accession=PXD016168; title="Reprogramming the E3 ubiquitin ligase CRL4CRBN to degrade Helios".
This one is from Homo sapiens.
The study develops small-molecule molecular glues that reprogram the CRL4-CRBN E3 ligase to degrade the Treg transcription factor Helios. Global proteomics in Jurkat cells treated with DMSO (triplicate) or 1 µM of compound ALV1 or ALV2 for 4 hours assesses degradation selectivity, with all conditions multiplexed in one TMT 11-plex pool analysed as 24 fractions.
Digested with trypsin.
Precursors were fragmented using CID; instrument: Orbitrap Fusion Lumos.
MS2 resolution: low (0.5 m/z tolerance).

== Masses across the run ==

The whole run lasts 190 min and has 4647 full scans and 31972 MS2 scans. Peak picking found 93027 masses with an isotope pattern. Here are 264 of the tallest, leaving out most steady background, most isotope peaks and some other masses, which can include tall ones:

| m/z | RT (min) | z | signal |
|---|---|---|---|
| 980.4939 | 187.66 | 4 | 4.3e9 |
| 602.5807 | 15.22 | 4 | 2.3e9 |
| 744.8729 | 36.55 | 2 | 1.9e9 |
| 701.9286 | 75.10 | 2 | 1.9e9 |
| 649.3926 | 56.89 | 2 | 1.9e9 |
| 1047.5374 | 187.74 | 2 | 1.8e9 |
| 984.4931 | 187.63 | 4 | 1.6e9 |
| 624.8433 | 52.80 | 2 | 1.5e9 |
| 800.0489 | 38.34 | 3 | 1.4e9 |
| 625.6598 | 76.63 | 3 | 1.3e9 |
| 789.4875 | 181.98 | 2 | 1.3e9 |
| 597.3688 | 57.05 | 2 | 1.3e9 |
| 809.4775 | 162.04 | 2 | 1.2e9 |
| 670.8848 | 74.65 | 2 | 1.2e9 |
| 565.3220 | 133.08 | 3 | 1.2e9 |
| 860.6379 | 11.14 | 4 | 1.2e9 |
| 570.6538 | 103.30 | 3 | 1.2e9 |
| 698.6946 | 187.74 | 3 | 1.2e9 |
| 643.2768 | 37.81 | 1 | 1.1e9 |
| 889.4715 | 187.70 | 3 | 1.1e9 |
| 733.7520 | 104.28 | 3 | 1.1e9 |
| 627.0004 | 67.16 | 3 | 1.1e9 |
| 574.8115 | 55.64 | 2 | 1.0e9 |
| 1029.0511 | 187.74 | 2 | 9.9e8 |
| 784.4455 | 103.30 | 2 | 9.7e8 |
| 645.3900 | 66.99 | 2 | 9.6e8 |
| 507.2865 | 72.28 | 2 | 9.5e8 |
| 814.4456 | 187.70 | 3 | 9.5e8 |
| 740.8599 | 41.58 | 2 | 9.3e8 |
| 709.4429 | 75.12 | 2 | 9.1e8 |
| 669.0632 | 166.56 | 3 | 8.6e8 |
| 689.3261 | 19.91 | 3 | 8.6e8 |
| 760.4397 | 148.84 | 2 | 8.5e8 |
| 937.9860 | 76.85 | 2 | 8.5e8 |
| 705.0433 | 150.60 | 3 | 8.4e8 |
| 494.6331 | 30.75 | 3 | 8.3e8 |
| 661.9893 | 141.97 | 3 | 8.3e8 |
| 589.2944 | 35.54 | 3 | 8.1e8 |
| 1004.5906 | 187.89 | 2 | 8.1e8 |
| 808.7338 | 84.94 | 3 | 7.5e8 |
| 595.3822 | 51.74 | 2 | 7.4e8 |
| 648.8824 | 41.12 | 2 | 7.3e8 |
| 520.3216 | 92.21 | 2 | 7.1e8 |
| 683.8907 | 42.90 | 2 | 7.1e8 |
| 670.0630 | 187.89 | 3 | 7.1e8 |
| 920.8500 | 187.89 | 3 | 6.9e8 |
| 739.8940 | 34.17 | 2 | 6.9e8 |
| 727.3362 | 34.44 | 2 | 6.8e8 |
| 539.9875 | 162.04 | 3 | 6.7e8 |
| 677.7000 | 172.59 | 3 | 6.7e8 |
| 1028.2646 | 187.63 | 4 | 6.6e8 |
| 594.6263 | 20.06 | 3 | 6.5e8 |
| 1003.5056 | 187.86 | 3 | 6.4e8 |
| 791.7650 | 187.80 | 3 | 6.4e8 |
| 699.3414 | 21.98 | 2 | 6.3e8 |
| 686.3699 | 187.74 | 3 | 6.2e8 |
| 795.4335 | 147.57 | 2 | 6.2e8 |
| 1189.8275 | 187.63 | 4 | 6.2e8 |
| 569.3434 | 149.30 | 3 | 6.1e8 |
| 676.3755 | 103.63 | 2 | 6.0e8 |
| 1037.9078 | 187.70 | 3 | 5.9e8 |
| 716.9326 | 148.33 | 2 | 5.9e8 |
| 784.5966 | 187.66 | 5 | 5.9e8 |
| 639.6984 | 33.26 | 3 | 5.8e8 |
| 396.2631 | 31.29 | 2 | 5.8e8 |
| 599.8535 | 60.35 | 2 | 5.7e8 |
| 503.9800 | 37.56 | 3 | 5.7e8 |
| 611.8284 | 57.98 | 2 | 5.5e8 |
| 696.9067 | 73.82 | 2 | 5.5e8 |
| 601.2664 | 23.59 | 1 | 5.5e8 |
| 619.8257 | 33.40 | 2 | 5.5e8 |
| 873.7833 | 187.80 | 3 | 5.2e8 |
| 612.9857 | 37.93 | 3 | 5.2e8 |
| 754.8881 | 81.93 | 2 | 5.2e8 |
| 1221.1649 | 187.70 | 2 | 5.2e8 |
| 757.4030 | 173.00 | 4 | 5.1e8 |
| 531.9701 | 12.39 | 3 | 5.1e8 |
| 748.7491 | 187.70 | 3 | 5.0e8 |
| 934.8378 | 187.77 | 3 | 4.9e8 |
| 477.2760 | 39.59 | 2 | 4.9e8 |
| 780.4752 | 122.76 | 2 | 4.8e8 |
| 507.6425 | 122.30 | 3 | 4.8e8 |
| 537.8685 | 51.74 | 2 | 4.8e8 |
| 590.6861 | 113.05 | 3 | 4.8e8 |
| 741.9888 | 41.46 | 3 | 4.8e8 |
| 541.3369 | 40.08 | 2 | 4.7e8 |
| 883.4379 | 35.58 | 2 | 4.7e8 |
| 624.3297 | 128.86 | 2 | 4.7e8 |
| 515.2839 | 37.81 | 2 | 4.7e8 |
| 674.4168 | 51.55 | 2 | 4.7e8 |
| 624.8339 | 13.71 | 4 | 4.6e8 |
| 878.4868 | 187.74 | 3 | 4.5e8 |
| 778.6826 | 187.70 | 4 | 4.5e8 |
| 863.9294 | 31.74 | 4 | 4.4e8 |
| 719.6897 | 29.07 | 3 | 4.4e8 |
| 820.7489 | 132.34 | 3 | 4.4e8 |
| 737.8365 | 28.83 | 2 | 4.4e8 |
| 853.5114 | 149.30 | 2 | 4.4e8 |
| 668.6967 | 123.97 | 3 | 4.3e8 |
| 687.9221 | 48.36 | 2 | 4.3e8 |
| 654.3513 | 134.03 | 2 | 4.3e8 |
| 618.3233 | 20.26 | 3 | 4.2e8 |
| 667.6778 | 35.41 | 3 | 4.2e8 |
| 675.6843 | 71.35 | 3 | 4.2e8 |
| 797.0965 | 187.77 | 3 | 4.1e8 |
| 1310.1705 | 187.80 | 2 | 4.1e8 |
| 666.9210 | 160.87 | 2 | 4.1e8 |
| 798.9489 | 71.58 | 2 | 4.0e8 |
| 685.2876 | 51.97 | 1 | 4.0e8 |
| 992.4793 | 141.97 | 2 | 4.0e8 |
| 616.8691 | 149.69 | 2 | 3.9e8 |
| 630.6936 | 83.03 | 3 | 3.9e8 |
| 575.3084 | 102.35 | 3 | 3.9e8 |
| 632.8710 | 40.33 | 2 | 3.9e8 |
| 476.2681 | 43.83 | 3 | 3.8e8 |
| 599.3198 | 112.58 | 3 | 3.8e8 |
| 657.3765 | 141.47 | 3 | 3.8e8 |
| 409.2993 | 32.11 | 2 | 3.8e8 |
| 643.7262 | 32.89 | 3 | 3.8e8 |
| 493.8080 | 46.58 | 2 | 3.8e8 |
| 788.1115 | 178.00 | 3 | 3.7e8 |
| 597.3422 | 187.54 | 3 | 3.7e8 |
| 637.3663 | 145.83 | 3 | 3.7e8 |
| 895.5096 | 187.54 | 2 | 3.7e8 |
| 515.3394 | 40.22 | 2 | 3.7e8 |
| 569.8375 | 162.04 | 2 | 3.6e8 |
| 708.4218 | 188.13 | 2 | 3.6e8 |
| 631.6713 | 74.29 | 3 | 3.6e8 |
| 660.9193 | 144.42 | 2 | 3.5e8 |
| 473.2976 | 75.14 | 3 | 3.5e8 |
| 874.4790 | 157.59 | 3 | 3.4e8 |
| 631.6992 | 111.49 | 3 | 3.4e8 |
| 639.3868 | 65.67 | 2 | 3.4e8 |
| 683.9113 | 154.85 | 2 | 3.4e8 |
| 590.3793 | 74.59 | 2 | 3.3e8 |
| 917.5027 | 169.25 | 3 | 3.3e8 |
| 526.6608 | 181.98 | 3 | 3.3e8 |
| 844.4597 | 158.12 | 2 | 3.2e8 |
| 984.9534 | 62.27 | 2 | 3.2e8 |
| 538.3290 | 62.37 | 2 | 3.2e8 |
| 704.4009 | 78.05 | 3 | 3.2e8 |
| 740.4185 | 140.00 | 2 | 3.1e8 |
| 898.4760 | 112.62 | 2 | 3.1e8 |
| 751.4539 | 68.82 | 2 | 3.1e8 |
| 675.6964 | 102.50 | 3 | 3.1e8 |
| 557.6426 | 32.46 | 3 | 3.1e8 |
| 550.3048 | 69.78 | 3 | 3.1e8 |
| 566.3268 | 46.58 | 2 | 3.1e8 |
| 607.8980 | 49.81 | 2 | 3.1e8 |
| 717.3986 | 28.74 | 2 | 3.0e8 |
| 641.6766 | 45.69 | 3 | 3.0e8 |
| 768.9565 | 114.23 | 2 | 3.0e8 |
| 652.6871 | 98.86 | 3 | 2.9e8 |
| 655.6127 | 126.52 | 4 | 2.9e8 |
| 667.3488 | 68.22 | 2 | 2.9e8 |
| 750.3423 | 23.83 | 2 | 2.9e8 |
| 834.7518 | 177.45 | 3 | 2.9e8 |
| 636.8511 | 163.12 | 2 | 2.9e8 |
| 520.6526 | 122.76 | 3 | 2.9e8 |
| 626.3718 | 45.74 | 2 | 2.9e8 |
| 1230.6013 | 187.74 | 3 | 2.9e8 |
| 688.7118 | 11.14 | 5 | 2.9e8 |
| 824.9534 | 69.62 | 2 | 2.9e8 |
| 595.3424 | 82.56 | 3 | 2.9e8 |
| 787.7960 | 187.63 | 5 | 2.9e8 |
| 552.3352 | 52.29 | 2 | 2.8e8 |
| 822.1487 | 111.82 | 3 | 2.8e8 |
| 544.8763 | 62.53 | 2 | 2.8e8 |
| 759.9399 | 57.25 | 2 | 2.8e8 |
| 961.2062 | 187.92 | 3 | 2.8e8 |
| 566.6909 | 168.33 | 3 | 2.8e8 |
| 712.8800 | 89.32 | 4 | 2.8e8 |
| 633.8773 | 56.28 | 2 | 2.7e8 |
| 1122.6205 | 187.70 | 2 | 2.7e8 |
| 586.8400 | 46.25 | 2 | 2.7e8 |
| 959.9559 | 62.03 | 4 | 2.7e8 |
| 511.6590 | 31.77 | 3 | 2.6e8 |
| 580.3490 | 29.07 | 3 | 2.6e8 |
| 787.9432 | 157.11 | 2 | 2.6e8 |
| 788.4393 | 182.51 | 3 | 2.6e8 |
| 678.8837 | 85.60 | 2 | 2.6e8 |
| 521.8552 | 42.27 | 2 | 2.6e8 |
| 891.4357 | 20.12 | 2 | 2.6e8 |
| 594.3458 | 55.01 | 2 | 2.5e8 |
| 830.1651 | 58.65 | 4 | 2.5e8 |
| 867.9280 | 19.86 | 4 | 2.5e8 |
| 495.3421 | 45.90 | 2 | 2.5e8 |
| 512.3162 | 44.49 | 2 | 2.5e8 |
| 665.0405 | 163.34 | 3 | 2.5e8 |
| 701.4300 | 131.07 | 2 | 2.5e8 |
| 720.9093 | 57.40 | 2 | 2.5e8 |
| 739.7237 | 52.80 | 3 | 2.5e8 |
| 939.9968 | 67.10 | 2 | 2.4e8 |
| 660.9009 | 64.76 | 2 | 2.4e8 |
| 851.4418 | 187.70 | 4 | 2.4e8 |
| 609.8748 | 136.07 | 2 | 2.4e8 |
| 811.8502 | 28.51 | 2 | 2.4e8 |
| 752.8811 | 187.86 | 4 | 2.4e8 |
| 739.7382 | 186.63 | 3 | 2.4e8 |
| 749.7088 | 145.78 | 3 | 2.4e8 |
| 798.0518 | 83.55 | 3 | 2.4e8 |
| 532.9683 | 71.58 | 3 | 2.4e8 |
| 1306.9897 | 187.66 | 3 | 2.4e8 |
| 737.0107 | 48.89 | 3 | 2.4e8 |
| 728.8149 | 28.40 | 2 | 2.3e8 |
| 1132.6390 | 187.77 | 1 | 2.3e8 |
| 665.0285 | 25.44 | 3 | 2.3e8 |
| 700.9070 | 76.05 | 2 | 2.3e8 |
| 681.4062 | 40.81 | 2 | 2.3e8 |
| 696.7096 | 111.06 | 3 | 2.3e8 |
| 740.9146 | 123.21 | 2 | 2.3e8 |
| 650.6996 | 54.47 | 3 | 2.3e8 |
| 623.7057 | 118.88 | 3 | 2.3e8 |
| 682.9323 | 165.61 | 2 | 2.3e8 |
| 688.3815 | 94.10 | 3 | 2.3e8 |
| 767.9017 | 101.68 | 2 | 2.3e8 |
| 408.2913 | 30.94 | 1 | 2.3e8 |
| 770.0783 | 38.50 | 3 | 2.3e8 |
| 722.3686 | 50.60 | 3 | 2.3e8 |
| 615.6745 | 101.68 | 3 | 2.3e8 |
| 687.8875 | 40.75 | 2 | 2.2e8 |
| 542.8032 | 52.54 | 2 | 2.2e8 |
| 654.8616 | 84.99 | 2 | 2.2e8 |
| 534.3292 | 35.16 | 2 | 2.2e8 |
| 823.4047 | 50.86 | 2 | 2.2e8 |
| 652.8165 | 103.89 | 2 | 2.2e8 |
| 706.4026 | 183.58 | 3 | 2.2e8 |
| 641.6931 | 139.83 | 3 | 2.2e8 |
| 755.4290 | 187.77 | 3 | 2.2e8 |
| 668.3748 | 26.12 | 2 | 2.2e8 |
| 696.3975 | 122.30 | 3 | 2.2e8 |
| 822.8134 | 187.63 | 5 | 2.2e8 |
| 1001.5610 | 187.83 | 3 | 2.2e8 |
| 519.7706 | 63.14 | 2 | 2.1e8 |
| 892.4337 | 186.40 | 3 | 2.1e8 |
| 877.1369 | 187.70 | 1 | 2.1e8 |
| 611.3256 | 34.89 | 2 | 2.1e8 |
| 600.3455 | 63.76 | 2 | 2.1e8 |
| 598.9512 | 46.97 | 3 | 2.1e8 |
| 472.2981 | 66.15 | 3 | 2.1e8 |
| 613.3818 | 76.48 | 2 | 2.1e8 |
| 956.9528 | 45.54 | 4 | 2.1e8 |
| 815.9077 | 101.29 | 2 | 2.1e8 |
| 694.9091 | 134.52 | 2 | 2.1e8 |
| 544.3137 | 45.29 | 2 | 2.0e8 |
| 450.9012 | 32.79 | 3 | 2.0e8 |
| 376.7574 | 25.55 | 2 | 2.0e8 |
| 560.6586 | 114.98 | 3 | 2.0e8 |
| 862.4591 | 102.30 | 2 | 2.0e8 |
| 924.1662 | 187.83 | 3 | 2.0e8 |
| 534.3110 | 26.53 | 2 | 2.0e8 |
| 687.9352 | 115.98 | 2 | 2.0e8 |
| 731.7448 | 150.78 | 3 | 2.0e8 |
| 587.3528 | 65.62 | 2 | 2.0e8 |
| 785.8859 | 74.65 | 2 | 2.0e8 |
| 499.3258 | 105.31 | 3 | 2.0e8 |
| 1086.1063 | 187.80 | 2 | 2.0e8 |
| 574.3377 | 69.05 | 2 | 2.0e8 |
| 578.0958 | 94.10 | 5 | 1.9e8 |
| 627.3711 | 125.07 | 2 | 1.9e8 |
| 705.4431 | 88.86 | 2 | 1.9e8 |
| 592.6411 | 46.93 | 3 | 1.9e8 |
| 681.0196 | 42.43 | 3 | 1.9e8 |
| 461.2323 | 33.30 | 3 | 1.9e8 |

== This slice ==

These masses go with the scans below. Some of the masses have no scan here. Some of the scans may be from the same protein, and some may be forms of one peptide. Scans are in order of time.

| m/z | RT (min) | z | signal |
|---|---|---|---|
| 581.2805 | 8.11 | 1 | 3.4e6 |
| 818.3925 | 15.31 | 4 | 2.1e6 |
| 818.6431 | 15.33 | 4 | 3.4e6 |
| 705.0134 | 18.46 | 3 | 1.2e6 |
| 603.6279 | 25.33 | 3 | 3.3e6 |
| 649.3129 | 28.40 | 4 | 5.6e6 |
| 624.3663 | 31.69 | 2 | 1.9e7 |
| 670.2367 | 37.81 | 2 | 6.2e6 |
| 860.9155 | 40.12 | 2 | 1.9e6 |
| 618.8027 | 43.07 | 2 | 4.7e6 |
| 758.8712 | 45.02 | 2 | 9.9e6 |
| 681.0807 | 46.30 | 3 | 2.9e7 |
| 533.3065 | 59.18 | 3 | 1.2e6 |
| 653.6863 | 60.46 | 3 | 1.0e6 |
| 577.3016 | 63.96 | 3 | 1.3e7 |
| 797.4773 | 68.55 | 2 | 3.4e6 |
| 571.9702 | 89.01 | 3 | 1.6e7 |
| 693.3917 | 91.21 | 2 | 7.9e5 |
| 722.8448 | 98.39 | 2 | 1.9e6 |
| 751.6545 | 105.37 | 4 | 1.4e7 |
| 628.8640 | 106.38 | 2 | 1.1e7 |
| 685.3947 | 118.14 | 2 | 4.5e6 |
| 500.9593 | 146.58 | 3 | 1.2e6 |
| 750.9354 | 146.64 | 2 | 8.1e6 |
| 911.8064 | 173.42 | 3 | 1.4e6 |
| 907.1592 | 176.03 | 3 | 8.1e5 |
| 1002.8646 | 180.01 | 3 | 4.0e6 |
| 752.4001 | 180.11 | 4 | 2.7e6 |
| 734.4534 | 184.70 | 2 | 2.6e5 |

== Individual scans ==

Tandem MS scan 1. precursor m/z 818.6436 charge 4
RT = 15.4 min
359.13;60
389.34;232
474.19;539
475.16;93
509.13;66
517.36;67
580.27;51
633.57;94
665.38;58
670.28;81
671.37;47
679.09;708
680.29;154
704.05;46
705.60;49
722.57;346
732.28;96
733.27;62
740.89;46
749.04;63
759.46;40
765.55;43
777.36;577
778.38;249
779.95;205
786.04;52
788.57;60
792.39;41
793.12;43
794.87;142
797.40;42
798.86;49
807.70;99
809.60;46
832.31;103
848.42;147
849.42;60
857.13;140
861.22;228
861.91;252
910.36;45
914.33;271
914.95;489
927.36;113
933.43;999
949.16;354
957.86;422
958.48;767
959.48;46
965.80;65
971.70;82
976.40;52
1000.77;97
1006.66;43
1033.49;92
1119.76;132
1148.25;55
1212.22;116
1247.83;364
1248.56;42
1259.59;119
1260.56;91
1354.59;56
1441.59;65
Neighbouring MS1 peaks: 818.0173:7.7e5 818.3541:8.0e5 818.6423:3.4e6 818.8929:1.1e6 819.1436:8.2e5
Peptide: [TMT6plex]-EDPQARPLEGSSSEDSPPEGQAPPSHSPR as its M+1 isotope
ID confidence: 99%
From: General transcription factor 3C polypeptide 1 (GTF3C1, Q12789)
Peak identities: 389.34 y7++, 474.19 b2, 475.16 b2 M+1, 517.36 y10++, 633.57 b9++, 679.09 y13++, 680.29 y6, 722.57 y14++, 749.04 b12++, 777.36 y7, 778.38 y7 M+1, 779.95 y15++, 792.39 b13++, 848.42 y8, 849.42 y8 M+1, 857.13 b14++, 914.33 b15++, 933.43 y27+++, 949.16 b16-H2O++, 957.86 b16++, 971.70 y28+++ or b26+++, 976.40 y9, 1000.77 b27+++, 1033.49 y10, 1119.76 b19++, 1148.25 b20++, 1212.22 b21++, 1247.83 b22++, 1248.56 b9-NH3, 1259.59 y12, 1260.56 y12 M+1

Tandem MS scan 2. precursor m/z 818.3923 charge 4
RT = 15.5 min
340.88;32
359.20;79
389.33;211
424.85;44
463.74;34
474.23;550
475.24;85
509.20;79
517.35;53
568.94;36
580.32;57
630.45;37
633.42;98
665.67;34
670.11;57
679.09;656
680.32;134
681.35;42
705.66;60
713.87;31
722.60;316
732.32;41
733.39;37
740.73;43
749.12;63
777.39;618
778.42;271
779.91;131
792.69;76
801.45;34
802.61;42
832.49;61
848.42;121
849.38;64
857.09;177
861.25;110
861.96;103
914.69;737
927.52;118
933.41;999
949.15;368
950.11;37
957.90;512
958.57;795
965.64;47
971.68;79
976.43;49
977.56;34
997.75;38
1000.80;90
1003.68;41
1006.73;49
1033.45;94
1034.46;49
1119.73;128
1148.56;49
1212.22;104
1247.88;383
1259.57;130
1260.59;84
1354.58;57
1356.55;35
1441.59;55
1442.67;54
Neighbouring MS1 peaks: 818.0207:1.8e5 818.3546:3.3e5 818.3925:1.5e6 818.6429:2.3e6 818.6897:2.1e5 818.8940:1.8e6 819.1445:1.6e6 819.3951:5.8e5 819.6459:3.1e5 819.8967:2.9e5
Peptide: [TMT6plex]-EDPQARPLEGSSSEDSPPEGQAPPSHSPR
ID confidence: 99%
From: General transcription factor 3C polypeptide 1 (GTF3C1, Q12789)
Peak identities: 389.33 y7++, 424.85 y8++, 463.74 b6++, 474.23 b2, 475.24 b2 M+1, 517.35 y10++, 568.94 b8++, 630.45 y12++, 633.42 b9++, 679.09 y13++, 680.32 y6, 722.60 y14++, 777.39 y7, 778.42 y7 M+1, 779.91 y15++, 848.42 y8, 849.38 y8 M+1, 857.09 b14++, 914.69 b15++, 933.41 y27+++, 949.15 b16-H2O++, 957.90 b16++, 976.43 y9, 977.56 y9 M+1, 1000.80 b27+++, 1003.68 y20++, 1033.45 y10, 1034.46 y10 M+1, 1119.73 b19++, 1212.22 b21++, 1247.88 b22++, 1259.57 y12, 1260.59 y12 M+1, 1356.55 y13

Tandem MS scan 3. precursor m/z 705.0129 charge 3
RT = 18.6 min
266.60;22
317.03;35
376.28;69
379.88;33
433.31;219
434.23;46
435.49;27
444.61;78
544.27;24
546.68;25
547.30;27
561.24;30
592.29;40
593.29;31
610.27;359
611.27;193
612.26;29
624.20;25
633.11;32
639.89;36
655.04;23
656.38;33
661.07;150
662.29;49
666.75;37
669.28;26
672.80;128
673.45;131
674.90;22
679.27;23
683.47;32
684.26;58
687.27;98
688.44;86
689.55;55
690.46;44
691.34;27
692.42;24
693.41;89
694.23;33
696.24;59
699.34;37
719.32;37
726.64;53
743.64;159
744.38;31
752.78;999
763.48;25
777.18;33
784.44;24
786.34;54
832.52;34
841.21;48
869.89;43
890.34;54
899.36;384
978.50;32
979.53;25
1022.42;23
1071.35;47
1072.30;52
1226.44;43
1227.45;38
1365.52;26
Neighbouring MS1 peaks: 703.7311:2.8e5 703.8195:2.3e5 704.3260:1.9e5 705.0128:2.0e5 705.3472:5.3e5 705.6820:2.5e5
Peptide: TSQPPVPQGEAEEDSQGK[TMT6plex]
ID confidence: 99%
From: General transcription factor 3C polypeptide 1 (GTF3C1, Q12789)
Peak identities: 317.03 b3, 376.28 y1, 433.31 y2, 434.23 y2 M+1, 561.24 y3, 592.29 b6-H2O, 610.27 b6, 639.89 y10++, 743.64 y12-H2O++, 752.78 y12++, 763.48 y5, 899.36 y15++

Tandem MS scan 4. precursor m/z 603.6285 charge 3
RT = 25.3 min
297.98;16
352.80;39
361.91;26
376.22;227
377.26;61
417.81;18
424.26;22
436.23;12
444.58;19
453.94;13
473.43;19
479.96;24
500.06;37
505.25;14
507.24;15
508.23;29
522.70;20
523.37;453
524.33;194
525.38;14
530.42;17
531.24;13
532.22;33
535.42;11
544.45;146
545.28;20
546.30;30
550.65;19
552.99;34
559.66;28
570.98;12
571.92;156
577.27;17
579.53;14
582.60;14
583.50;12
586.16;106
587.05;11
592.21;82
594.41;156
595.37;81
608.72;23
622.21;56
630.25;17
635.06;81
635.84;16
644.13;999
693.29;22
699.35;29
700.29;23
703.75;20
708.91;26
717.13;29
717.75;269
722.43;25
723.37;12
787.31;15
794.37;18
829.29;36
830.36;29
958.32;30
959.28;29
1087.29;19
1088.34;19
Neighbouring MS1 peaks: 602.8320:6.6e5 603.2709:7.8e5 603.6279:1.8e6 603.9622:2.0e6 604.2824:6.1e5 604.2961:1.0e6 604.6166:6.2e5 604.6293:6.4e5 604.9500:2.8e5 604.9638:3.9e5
Peptide: RPAEDMEEEQAFK[TMT6plex]
ID confidence: 99%
From: Heterogeneous nuclear ribonucleoprotein K (HNRNPK, P61978)
Peak identities: 361.91 y4++, 376.22 y1, 377.26 y1 M+1, 523.37 y2, 524.33 y2 M+1, 544.45 b9++, 546.30 y7-H2O++, 594.41 y3, 595.37 y3 M+1, 608.72 b10++, 635.06 b11-H2O++ or b11-NH3++, 644.13 b11++, 700.29 b6, 717.75 b12++, 722.43 y4, 723.37 y4 M+1, 829.29 b7, 958.32 b8

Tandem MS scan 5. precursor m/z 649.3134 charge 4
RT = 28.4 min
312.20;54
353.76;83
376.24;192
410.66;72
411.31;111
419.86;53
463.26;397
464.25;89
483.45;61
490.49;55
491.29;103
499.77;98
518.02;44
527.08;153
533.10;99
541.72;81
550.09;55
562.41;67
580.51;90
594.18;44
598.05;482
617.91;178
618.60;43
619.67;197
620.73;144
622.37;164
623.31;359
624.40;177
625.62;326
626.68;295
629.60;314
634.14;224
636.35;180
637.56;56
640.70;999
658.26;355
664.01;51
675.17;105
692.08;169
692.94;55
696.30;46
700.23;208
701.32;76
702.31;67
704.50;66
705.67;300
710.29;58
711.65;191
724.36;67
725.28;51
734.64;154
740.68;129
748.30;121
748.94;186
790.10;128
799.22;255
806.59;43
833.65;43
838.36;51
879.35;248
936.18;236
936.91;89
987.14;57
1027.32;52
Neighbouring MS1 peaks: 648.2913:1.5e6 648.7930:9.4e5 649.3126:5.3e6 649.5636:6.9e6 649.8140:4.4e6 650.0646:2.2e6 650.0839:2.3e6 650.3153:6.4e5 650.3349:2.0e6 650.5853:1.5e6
Peptide: [TMT6plex]-HFADQHSAAPGFTC[Carbamidomethyl]NTC[Carbamidomethyl]SK[TMT6plex]
ID confidence: 99%
From: Protein FAM221A (FAM221A, A4D161)
Peak identities: 312.20 y3++, 376.24 y1, 419.86 y5++, 463.26 y2, 464.25 y2 M+1, 483.45 b6++, 533.10 b13+++, 562.41 b8++, 598.05 b9++, 623.31 y3, 624.40 y3 M+1, 658.26 b16+++, 675.17 b11++, 700.23 b4, 701.32 b4 M+1, 724.36 y4, 748.30 b12++, 790.10 b13-H2O++, 799.22 b13++, 838.36 y5, 879.35 b14++, 936.18 b15++

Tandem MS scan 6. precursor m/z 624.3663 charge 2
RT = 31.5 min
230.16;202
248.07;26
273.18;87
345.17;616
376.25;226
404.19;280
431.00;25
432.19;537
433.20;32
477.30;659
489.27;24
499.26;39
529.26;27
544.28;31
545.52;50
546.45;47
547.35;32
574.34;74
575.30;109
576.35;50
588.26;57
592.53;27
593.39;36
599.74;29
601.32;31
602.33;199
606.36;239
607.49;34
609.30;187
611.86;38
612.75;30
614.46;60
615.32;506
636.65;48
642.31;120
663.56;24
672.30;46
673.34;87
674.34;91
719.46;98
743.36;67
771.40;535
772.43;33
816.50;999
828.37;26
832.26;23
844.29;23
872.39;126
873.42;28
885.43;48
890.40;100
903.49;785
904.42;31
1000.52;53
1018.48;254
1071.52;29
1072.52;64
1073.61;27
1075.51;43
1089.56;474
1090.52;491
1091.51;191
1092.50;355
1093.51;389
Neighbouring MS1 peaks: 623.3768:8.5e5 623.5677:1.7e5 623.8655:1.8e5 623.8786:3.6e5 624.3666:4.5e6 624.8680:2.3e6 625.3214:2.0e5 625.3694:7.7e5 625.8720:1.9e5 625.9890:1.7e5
Peptide: [TMT6plex]-DSPLETK[TMT6plex]
ID confidence: 99%
From: DNA-dependent protein kinase catalytic subunit (PRKDC, P78527)
Peak identities: 345.17 b1, 376.25 y1, 404.19 a2, 432.19 b2, 433.20 b2 M+1, 477.30 y2, 529.26 b3, 588.26 y3-H2O, 606.36 y3, 607.49 y3 M+1, 615.32 precursor-H2O++, 642.31 b4, 719.46 y4, 743.36 a5, 771.40 b5, 772.43 b5 M+1, 816.50 y5, 872.39 b6, 873.42 b6 M+1, 885.43 y6-H2O, 903.49 y6, 904.42 y6 M+1

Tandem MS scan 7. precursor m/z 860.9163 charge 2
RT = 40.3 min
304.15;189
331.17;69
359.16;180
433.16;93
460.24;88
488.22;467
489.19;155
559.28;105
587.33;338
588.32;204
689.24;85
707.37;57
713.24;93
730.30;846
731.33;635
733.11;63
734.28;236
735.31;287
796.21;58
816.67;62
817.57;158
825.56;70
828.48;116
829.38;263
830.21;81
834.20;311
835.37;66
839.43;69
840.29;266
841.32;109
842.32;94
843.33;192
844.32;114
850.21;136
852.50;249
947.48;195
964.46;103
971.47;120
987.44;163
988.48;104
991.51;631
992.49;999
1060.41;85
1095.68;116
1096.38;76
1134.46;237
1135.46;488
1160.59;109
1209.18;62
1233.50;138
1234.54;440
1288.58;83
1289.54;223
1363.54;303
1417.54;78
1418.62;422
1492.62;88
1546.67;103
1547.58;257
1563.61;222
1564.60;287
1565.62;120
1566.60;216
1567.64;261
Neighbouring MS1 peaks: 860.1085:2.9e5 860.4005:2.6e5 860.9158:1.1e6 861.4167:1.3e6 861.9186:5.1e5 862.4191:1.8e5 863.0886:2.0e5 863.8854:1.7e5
Peptide: [TMT6plex]-EEVFQEPAEEER
ID confidence: 99%
From: RNA-binding protein 27 (RBM27, Q9P2N5)
Peak identities: 304.15 y2, 331.17 a1, 359.16 b1, 433.16 y3, 460.24 a2, 488.22 b2, 489.19 b2 M+1, 559.28 a3, 587.33 b3, 713.24 y6-NH3, 730.30 y6, 734.28 b4, 987.44 y8, 988.48 y8 M+1, 991.51 b6, 1134.46 y9, 1233.50 y10, 1288.58 b9, 1417.54 b10, 1546.67 b11

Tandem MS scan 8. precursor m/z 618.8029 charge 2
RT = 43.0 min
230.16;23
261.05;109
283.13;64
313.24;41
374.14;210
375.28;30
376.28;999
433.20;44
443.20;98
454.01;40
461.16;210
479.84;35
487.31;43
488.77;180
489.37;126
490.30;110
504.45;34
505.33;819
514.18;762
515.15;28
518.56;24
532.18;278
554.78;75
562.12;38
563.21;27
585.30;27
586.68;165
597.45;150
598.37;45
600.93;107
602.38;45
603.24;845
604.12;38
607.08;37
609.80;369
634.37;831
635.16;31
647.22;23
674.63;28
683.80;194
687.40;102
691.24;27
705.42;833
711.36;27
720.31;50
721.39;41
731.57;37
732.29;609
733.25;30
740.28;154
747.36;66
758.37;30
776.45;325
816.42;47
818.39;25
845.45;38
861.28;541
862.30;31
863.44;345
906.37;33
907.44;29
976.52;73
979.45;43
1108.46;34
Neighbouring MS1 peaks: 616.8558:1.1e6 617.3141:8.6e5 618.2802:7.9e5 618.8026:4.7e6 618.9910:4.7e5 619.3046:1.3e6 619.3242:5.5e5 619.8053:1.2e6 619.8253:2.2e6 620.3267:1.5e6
Peptide: DEMEEVQK[TMT6plex]
ID confidence: 90%
From: Mitochondrial ribonuclease P catalytic subunit (PRORP, O15091)
Peak identities: 376.28 y1, 504.45 y2, 505.33 b4, 585.30 y3-H2O, 603.24 y3, 604.12 y3 M+1, 609.80 precursor-H2O++, 634.37 b5, 732.29 y4, 861.28 b7 or y5

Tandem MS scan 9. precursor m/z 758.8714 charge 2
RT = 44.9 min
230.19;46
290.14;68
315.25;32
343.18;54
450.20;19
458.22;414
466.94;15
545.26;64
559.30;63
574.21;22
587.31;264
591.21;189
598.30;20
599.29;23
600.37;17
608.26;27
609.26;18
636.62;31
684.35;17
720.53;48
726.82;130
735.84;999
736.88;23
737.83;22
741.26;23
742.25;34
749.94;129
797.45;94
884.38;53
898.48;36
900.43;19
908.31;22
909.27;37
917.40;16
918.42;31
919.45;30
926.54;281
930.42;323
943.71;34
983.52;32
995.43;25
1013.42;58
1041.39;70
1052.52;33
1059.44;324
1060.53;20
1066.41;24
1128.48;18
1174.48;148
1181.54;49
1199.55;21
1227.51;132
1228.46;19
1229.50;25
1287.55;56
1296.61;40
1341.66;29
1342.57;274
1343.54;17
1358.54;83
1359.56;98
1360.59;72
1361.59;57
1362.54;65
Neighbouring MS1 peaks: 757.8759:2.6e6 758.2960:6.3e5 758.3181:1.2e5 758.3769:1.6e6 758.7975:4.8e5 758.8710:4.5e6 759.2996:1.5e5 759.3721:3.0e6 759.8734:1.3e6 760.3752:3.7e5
Peptide: [TMT6plex]-IDEPLEGS[Formyl]EDR
ID confidence: 70%
From: Heterogeneous nuclear ribonucleoprotein K (HNRNPK, P61978), if the peptide is right
Peak identities: 290.14 y2, 315.25 a1, 343.18 b1, 458.22 b2, 559.30 a3, 574.21 y5-NH3, 587.31 b3, 591.21 y5, 684.35 b4, 749.94 precursor-H2O++, 797.45 b5, 898.48 a6, 926.54 b6, 930.42 y8, 983.52 b7, 1041.39 y9-H2O, 1059.44 y9, 1060.53 y9 M+1, 1174.48 y10, 1199.55 a9, 1227.51 b9, 1228.46 b9 M+1, 1342.57 b10, 1343.54 b10 M+1

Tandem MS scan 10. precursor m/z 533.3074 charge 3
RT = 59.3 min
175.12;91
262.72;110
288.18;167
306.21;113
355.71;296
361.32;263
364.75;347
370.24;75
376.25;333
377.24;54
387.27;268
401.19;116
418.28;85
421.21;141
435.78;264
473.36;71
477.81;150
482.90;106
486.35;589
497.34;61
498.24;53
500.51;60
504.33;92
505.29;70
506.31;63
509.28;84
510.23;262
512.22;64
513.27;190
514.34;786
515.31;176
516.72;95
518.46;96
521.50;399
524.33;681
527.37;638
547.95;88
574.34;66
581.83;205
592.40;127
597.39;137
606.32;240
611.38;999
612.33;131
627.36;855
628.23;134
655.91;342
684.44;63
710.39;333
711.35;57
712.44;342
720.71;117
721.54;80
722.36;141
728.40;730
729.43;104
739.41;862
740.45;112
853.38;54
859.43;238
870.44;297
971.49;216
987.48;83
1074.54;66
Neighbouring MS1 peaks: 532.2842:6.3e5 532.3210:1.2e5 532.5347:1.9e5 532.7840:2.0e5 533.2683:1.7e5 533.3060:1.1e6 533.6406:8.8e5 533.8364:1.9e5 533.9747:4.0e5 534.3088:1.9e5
Peptide: [TMT6plex]-NGLITMQSHVIR
ID confidence: 99%
From: General transcription factor 3C polypeptide 1 (GTF3C1, Q12789)
Peak identities: 175.12 y1, 262.72 y4++, 288.18 y2, 306.21 y5++, 361.32 y6-H2O++, 364.75 b5++, 387.27 y3, 401.19 b2, 421.21 b6-H2O++, 435.78 y7++, 486.35 a3 or y8++, 497.34 b3-NH3, 514.34 b3, 515.31 b3 M+1, 524.33 y4, 527.37 precursor-H2O+++, 597.39 b9-H2O++, 606.32 b9++, 611.38 y5, 612.33 y5 M+1, 627.36 b4, 628.23 b4 M+1, 655.91 b10++, 710.39 b5-H2O, 712.44 b11++, 722.36 y6-NH3, 728.40 b5, 729.43 b5 M+1, 739.41 y6, 740.45 y6 M+1, 853.38 y7-NH3, 859.43 b6, 870.44 y7, 971.49 y8, 987.48 b7, 1074.54 b8

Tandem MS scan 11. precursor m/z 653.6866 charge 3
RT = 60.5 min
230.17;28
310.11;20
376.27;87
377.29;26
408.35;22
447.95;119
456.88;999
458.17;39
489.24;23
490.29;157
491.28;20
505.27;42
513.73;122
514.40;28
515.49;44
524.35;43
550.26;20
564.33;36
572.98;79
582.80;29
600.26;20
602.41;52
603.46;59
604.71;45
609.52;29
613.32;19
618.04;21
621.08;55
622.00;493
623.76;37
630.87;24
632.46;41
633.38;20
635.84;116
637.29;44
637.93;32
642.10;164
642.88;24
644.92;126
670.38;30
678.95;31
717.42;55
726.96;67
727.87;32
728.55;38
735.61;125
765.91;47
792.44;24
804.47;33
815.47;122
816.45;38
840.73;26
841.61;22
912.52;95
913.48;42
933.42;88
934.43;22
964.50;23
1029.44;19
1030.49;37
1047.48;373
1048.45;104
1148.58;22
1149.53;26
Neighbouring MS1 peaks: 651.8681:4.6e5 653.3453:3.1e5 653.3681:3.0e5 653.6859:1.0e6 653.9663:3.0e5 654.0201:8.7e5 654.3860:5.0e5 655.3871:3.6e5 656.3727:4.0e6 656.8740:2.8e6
Peptide: [TMT6plex]-TASIDSENPPDLNK[TMT6plex]
ID confidence: 99%
From: DNA-dependent protein kinase catalytic subunit (PRKDC, P78527)
Peak identities: 376.27 y1, 377.29 y1 M+1, 456.88 y6++, 489.24 b3, 490.29 y2, 491.28 y2 M+1, 513.73 y7++, 524.35 b8++, 602.41 b4, 603.46 y3, 622.00 y9++, 678.95 b11++, 717.42 b5, 735.61 b12++, 792.44 b13++, 804.47 b6, 815.47 y5, 816.45 y5 M+1, 912.52 y6, 913.48 y6 M+1, 933.42 b7, 934.43 b7 M+1, 1030.49 b8-NH3, 1047.48 b8, 1048.45 b8 M+1

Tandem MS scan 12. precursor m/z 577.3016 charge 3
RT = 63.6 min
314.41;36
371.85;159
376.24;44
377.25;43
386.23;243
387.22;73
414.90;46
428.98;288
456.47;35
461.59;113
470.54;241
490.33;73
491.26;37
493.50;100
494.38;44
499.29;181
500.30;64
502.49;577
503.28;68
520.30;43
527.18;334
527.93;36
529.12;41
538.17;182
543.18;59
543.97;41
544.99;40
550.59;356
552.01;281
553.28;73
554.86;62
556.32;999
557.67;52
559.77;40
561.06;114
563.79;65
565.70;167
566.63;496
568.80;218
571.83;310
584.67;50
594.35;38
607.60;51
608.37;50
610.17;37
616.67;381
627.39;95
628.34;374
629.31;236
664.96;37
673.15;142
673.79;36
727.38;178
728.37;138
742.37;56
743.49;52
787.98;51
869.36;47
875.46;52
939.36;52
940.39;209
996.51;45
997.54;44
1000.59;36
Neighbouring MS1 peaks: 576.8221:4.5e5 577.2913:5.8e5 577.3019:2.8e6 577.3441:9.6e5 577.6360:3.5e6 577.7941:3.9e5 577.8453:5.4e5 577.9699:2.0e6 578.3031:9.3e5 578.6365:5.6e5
Peptide: [TMT6plex]-FLHDNM[Oxidation]VEIPNR
ID confidence: 99%
From: DNA ligase 3 (LIG3, P49916)
Peak identities: 371.85 b4++, 386.23 y3, 387.22 y3 M+1, 428.98 b5++ or y7-H2O++, 490.33 b2, 493.50 b6-H2O++, 499.29 y4, 500.30 y4 M+1, 502.49 b6++, 552.01 b7++, 616.67 b8++, 627.39 b3, 628.34 y5, 673.15 b9++, 727.38 y6, 742.37 b4

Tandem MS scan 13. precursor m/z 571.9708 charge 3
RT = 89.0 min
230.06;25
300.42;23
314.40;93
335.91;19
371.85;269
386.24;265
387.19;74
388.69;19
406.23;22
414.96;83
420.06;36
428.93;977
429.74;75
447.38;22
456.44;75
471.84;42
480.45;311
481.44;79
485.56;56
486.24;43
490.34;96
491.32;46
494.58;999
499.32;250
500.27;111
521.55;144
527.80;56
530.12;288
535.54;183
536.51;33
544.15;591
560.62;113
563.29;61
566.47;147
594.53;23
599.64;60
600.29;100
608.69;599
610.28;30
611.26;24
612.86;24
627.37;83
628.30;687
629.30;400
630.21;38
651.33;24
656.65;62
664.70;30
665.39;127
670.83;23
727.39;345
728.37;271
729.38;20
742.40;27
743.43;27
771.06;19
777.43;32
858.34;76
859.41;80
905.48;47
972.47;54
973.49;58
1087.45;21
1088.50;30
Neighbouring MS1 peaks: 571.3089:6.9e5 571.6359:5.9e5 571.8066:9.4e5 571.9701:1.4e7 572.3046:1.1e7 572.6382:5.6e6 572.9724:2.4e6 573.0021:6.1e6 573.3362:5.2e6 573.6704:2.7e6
Against scan 12, the neutral mass is about 15.99 Da lighter. The peaks in common include scan 12's b2, b3, b4, b4++, y3, y4, y5 and y6. Moved by the same mass, divided by the ion's charge: that scan's b6++ to 494.58, b8++ to 608.69.
Peptide: [TMT6plex]-FLHDNMVEIPNR
ID confidence: 99%
From: DNA ligase 3 (LIG3, P49916)
Peak identities: 314.40 b3++, 371.85 b4++, 386.24 y3, 387.19 y3 M+1, 428.93 b5++, 490.34 b2, 494.58 b6++, 499.32 y4, 500.27 y4 M+1, 544.15 y9++ or b7++, 608.69 b8++, 612.86 y10++, 627.37 b3, 628.30 y5, 727.39 y6, 742.40 b4, 972.47 y8, 1087.45 y9

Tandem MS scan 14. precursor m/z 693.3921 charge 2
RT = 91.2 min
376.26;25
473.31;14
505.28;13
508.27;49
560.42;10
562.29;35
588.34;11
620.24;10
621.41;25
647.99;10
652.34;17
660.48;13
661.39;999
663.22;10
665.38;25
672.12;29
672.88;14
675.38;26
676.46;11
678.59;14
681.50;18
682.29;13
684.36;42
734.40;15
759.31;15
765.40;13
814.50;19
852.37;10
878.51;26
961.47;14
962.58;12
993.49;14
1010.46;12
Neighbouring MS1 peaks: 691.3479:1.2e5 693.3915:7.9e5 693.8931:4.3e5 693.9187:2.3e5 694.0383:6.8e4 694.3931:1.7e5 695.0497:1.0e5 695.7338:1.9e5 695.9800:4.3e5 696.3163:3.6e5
Peptide: [TMT6plex]-YDILM[Oxidation]EK[TMT6plex]
ID confidence: 90%
From: General transcription factor 3C polypeptide 1 (GTF3C1, Q12789)
Peak identities: 376.26 y1, 508.27 b2, 621.41 b3, 684.36 precursor-H2O++, 878.51 y5

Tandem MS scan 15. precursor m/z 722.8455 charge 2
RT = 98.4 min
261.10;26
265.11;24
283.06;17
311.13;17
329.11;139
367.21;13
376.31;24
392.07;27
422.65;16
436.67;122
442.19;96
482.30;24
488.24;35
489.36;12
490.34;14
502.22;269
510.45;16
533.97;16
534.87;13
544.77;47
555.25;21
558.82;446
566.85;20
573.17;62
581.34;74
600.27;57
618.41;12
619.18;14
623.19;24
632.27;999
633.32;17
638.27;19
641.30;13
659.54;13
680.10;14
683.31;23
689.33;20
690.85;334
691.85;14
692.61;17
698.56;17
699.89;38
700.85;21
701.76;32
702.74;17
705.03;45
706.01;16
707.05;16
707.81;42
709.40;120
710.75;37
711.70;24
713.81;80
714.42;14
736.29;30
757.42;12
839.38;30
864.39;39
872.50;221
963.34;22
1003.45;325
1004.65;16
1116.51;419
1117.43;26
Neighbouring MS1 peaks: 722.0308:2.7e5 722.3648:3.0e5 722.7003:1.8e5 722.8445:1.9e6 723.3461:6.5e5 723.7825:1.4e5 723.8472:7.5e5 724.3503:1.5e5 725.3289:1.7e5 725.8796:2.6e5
Peptide: [TMT6plex]-HDVGAYMLM[Oxidation]Y
ID confidence: 99%
From: DNA-dependent protein kinase catalytic subunit (PRKDC, P78527)
Peak identities: 329.11 y2, 436.67 b6++, 442.19 y3, 482.30 b2, 502.22 b7++, 555.25 y4-H2O, 558.82 b8++, 573.17 y4, 581.34 b3, 632.27 b9++, 709.40 b5, 713.81 precursor-H2O++, 736.29 y5, 864.39 y7, 872.50 b6, 963.34 y8, 1003.45 b7, 1116.51 b8, 1117.43 b8 M+1

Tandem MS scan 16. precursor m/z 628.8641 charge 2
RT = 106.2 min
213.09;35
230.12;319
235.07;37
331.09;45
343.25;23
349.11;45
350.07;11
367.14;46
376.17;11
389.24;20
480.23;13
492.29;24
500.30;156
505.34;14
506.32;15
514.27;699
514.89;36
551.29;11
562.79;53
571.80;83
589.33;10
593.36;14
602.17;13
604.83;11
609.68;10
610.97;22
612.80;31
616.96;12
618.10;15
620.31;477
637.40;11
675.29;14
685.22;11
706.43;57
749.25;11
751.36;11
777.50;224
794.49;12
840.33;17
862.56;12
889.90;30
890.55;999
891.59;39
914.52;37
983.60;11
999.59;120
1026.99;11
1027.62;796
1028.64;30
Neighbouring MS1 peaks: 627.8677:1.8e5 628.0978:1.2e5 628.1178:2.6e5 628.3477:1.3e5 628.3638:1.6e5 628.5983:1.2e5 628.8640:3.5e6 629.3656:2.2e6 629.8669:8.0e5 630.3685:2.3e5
Peptide: [TMT6plex]-LYSLALHPN
ID confidence: 99%
From: DNA-dependent protein kinase catalytic subunit (PRKDC, P78527)
Peak identities: 213.09 y2-NH3, 230.12 y2, 343.25 b1, 349.11 y3-H2O, 367.14 y3, 514.27 b7++, 562.79 b8++, 620.31 precursor-H2O++, 706.43 b4, 777.50 b5, 890.55 b6, 891.59 b6 M+1, 914.52 y8, 999.59 a7, 1027.62 b7, 1028.64 b7 M+1

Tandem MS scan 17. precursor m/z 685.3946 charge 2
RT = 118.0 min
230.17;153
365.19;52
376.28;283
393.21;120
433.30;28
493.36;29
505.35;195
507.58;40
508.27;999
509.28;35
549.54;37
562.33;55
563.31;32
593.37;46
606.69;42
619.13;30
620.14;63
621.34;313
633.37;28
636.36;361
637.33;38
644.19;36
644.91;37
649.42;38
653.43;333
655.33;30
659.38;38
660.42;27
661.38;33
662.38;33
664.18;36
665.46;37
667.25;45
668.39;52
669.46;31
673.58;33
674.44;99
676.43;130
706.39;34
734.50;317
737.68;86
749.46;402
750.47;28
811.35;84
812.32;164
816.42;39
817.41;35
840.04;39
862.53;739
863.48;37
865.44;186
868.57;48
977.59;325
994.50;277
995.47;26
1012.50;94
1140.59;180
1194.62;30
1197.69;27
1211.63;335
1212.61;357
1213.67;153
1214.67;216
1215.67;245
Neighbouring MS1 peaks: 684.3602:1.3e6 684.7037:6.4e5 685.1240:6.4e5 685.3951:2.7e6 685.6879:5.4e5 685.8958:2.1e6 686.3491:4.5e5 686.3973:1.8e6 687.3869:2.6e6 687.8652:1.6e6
Relative to scan 14, this peptide measures about 16.00 Da lighter. Recurring here: scan 14's b2, b3 and y1. Shifted by that mass: that scan's y5 to 862.53.
Peptide: [TMT6plex]-YDILMEK[TMT6plex]
ID confidence: 99%
From: General transcription factor 3C polypeptide 1 (GTF3C1, Q12789)
Peak identities: 365.19 a1, 376.28 y1, 393.21 b1, 505.35 y2, 508.27 b2, 509.28 b2 M+1, 593.37 a3, 621.34 b3, 636.36 y3, 637.33 y3 M+1, 676.43 precursor-H2O++, 706.39 a4, 734.50 b4, 749.46 y4, 750.47 y4 M+1, 862.53 y5, 863.48 y5 M+1, 865.44 b5, 977.59 y6, 994.50 b6, 995.47 b6 M+1

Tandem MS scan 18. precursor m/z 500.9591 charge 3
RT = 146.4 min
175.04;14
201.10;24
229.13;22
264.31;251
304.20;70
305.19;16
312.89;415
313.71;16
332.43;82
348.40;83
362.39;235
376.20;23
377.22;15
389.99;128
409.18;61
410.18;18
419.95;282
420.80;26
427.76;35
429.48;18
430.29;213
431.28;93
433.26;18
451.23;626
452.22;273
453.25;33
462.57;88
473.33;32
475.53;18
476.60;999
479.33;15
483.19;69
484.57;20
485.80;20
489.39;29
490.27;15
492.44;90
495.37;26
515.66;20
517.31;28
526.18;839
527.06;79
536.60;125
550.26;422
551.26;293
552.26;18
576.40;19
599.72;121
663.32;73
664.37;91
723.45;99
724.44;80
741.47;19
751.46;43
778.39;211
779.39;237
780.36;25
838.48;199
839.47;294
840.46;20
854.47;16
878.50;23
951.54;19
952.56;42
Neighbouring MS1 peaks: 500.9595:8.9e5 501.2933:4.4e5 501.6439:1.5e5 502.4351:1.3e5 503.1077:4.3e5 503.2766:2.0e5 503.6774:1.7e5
Peptide: [TMT6plex]-TVPPVDIVFER
ID confidence: 99%
From: General transcription factor 3C polypeptide 1 (GTF3C1, Q12789)
Peak identities: 264.31 b3++, 304.20 y2, 312.89 b4++, 332.43 y5++, 362.39 b5++, 389.99 y6++, 419.95 b6++, 430.29 b2, 451.23 y3, 476.60 b7++, 526.18 b8++, 536.60 y9++, 550.26 y4, 599.72 b9++, 663.32 y5, 664.37 b10++, 723.45 b5, 778.39 y6, 838.48 b6, 951.54 b7

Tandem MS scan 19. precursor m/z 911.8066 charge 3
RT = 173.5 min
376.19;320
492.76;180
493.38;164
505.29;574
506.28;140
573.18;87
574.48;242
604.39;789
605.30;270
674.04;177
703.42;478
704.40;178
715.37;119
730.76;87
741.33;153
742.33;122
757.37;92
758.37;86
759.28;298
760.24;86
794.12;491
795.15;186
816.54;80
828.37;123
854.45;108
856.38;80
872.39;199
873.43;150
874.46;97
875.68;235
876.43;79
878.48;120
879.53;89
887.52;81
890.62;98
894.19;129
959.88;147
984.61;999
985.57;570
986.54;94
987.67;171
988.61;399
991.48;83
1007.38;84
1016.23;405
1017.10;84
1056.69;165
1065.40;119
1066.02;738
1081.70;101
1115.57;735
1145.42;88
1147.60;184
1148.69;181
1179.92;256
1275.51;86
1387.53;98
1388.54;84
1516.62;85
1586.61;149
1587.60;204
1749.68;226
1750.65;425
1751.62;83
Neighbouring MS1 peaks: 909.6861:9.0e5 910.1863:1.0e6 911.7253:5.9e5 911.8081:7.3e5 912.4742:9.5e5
Peptide: EEENASVIDSAELQAYPALVVEK[TMT6plex]
ID confidence: 99%
From: DNA-dependent protein kinase catalytic subunit (PRKDC, P78527)
Peak identities: 376.19 y1, 492.76 y7++, 505.29 y2, 506.28 y2 M+1, 573.18 b5, 574.48 y8++, 604.39 y3, 605.30 y3 M+1, 674.04 y10++, 703.42 y4, 704.40 y4 M+1, 730.76 y11++, 741.33 b7-H2O, 759.28 b7, 760.24 b7 M+1, 794.12 b15++, 816.54 y5, 854.45 b8-H2O, 872.39 b8, 875.68 b16++, 887.52 y6, 959.88 b18++, 984.61 y7, 985.57 y7 M+1, 1016.23 b19++, 1056.69 b20-H2O++, 1065.40 b20++, 1145.42 b11, 1147.60 y8, 1179.92 b22++, 1387.53 b13, 1388.54 b13 M+1, 1586.61 b15, 1749.68 b16

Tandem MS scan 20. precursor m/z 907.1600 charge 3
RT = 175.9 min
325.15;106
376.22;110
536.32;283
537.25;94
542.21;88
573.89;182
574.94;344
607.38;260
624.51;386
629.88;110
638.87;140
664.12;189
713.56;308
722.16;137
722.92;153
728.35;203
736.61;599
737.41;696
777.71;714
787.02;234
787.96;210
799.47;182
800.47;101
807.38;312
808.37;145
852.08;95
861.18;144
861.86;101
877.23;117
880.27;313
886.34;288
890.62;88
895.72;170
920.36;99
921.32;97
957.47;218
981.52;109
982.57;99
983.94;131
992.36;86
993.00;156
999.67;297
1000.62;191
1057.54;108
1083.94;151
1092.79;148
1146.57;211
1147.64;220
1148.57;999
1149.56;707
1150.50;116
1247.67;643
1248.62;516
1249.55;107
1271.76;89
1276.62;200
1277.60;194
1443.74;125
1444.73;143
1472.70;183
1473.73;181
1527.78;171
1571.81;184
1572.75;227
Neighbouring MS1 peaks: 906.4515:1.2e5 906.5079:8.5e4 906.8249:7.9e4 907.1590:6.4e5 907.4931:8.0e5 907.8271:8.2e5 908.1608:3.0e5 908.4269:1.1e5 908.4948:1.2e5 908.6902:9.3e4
Peptide: [TMT6plex]-ALSVQASLM[Oxidation]TPVQPMLAEAC[Carbamidomethyl]K[TMT6plex]
ID confidence: 99%
From: DNA ligase 3 (LIG3, P49916)
Peak identities: 376.22 y1, 536.32 y2, 537.25 y2 M+1, 574.94 y8++, 607.38 y3, 624.51 b10++, 638.87 y9++, 713.56 b12-H2O++, 736.61 y11++, 777.71 b13-H2O++, 799.47 b6, 800.47 b6 M+1, 807.38 y5, 808.37 y5 M+1, 852.08 y13-H2O++, 861.18 y13++, 886.34 b7, 920.36 y6, 957.47 b16++, 981.52 b8-H2O, 993.00 b17++, 999.67 b8, 1000.62 b8 M+1, 1057.54 b18++, 1092.79 b19++, 1146.57 b9, 1148.57 y8, 1149.56 y8 M+1, 1247.67 b10, 1248.62 b10 M+1, 1276.62 y9, 1277.60 y9 M+1, 1443.74 b12, 1472.70 y11, 1473.73 y11 M+1, 1571.81 b13

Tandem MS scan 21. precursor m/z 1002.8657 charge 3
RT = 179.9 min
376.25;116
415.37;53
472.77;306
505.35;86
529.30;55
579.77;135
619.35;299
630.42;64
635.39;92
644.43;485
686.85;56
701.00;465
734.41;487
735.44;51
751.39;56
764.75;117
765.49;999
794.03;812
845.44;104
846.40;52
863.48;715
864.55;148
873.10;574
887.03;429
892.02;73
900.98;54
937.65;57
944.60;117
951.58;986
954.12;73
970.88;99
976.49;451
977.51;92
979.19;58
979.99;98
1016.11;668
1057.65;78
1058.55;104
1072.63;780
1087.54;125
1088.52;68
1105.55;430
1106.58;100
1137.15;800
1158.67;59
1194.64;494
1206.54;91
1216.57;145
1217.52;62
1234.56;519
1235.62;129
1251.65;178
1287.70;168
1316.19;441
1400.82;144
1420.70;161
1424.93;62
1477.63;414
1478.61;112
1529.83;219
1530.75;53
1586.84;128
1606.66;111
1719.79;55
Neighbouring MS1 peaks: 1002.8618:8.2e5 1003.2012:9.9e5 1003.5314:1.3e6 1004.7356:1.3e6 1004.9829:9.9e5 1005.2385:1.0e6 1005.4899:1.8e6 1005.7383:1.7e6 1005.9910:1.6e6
Peptide: [TMT6plex]-K[TMT6plex]IEDLTELEGWEELEDNEK[TMT6plex]
ID confidence: 99%
From: DNA ligase 3 (LIG3, P49916)
Peak identities: 376.25 y1, 415.37 b3++, 472.77 b4++, 505.35 y2, 529.30 b5++, 579.77 b6++, 619.35 y3, 635.39 b7-H2O++, 644.43 b7++, 701.00 b8++, 734.41 y4, 735.44 y4 M+1, 765.49 b9++, 794.03 b10++, 845.44 y5-H2O, 863.48 y5, 864.55 y5 M+1, 887.03 b11++, 944.60 b4, 951.58 b12++, 976.49 y6, 977.51 y6 M+1, 1016.11 b13++, 1057.65 b5, 1072.63 b14++, 1087.54 y7-H2O, 1105.55 y7, 1106.58 y7 M+1, 1137.15 b15++, 1158.67 b6, 1194.64 b16++, 1216.57 y8-H2O, 1234.56 y8, 1235.62 y8 M+1, 1251.65 b17++, 1287.70 b7, 1316.19 b18++, 1400.82 b8, 1420.70 y9, 1477.63 y10, 1478.61 y10 M+1, 1529.83 b9, 1530.75 b9 M+1, 1586.84 b10, 1606.66 y11, 1719.79 y12

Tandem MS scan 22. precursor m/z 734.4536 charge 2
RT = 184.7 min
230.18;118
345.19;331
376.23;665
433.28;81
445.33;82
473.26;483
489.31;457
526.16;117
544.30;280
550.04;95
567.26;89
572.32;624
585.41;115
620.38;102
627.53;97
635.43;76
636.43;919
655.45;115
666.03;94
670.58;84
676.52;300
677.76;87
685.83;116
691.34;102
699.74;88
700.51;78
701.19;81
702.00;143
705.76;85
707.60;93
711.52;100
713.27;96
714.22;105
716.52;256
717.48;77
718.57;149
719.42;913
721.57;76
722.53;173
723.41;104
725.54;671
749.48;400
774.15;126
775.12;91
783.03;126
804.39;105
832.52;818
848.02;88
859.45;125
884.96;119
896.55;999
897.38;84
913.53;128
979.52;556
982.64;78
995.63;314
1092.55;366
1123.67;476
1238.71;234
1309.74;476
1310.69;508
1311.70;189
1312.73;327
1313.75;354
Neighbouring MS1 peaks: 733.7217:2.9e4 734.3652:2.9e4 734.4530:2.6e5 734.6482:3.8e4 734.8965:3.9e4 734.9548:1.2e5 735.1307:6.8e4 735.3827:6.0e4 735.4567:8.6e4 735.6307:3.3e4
Peptide: [TMT6plex]-DQVFIFLK[TMT6plex]
ID confidence: 99%
From: General transcription factor 3C polypeptide 1 (GTF3C1, Q12789)
Peak identities: 345.19 b1, 376.23 y1, 445.33 a2, 473.26 b2, 489.31 y2, 544.30 a3, 572.32 b3, 636.43 y3, 691.34 a4, 719.42 b4, 725.54 precursor-H2O++, 749.48 y4, 832.52 b5, 896.55 y5, 897.38 y5 M+1, 979.52 b6, 995.63 y6, 1092.55 b7, 1123.67 y7

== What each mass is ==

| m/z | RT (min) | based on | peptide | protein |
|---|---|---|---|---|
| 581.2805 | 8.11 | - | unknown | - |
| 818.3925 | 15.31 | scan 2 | [TMT6plex]-EDPQARPLEGSSSEDSPPEGQAPPSHSPR | GTF3C1 |
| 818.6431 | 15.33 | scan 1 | [TMT6plex]-EDPQARPLEGSSSEDSPPEGQAPPSHSPR as its M+1 isotope | GTF3C1 |
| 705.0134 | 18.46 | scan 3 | TSQPPVPQGEAEEDSQGK[TMT6plex] | GTF3C1 |
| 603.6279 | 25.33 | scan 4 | RPAEDMEEEQAFK[TMT6plex] | HNRNPK |
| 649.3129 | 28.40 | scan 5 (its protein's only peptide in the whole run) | [TMT6plex]-HFADQHSAAPGFTC[Carbamidomethyl]NTC[Carbamidomethyl]SK[TMT6plex] | FAM221A (rests on one peptide) |
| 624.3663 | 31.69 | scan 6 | [TMT6plex]-DSPLETK[TMT6plex] | PRKDC |
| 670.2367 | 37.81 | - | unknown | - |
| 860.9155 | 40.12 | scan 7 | [TMT6plex]-EEVFQEPAEEER | RBM27 |
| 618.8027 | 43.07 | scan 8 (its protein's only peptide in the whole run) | DEMEEVQK[TMT6plex] | PRORP (rests on one peptide) |
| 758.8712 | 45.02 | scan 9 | [TMT6plex]-IDEPLEGS[Formyl]EDR (uncertain) | HNRNPK, if the peptide is right |
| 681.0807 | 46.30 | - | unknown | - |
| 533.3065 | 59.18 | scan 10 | [TMT6plex]-NGLITMQSHVIR | GTF3C1 |
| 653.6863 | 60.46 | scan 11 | [TMT6plex]-TASIDSENPPDLNK[TMT6plex] | PRKDC |
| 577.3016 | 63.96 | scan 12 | [TMT6plex]-FLHDNM[Oxidation]VEIPNR | LIG3 |
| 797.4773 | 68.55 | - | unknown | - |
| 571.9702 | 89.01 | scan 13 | [TMT6plex]-FLHDNMVEIPNR | LIG3 |
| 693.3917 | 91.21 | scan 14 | [TMT6plex]-YDILM[Oxidation]EK[TMT6plex] | GTF3C1 |
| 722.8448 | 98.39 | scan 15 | [TMT6plex]-HDVGAYMLM[Oxidation]Y | PRKDC |
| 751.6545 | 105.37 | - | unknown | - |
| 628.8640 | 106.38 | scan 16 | [TMT6plex]-LYSLALHPN | PRKDC |
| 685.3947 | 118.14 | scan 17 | [TMT6plex]-YDILMEK[TMT6plex] | GTF3C1 |
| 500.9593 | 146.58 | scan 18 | [TMT6plex]-TVPPVDIVFER | GTF3C1 |
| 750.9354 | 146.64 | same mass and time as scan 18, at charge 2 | [TMT6plex]-TVPPVDIVFER | GTF3C1 |
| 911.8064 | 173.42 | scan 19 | EEENASVIDSAELQAYPALVVEK[TMT6plex] | PRKDC |
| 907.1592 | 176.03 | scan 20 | [TMT6plex]-ALSVQASLM[Oxidation]TPVQPMLAEAC[Carbamidomethyl]K[TMT6plex] | LIG3 |
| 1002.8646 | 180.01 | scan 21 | [TMT6plex]-K[TMT6plex]IEDLTELEGWEELEDNEK[TMT6plex] | LIG3 |
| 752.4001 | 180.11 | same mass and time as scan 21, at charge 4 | [TMT6plex]-K[TMT6plex]IEDLTELEGWEELEDNEK[TMT6plex] | LIG3 |
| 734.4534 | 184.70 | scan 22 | [TMT6plex]-DQVFIFLK[TMT6plex] | GTF3C1 |

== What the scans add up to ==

- Scans 1, 2, 3, 10, 14, 17, 18 and 22: 6 peptides of General transcription factor 3C polypeptide 1 (GTF3C1, Q12789). These scans cover residues 219-230, 255-261, 356-366, 725-742, 990-997 and 1830-1858 of its 2109 residues.
- Scans 6, 11, 15, 16 and 19: 5 peptides of DNA-dependent protein kinase catalytic subunit (PRKDC, P78527). These scans cover residues 1063-1071, 1636-1642, 3016-3029, 3427-3449 and 3850-3859 of its 4128 residues.
- Scans 12, 13, 20 and 21: 3 peptides of DNA ligase 3 (LIG3, P49916). These scans cover residues 156-174, 470-490 and 616-627 of its 1009 residues.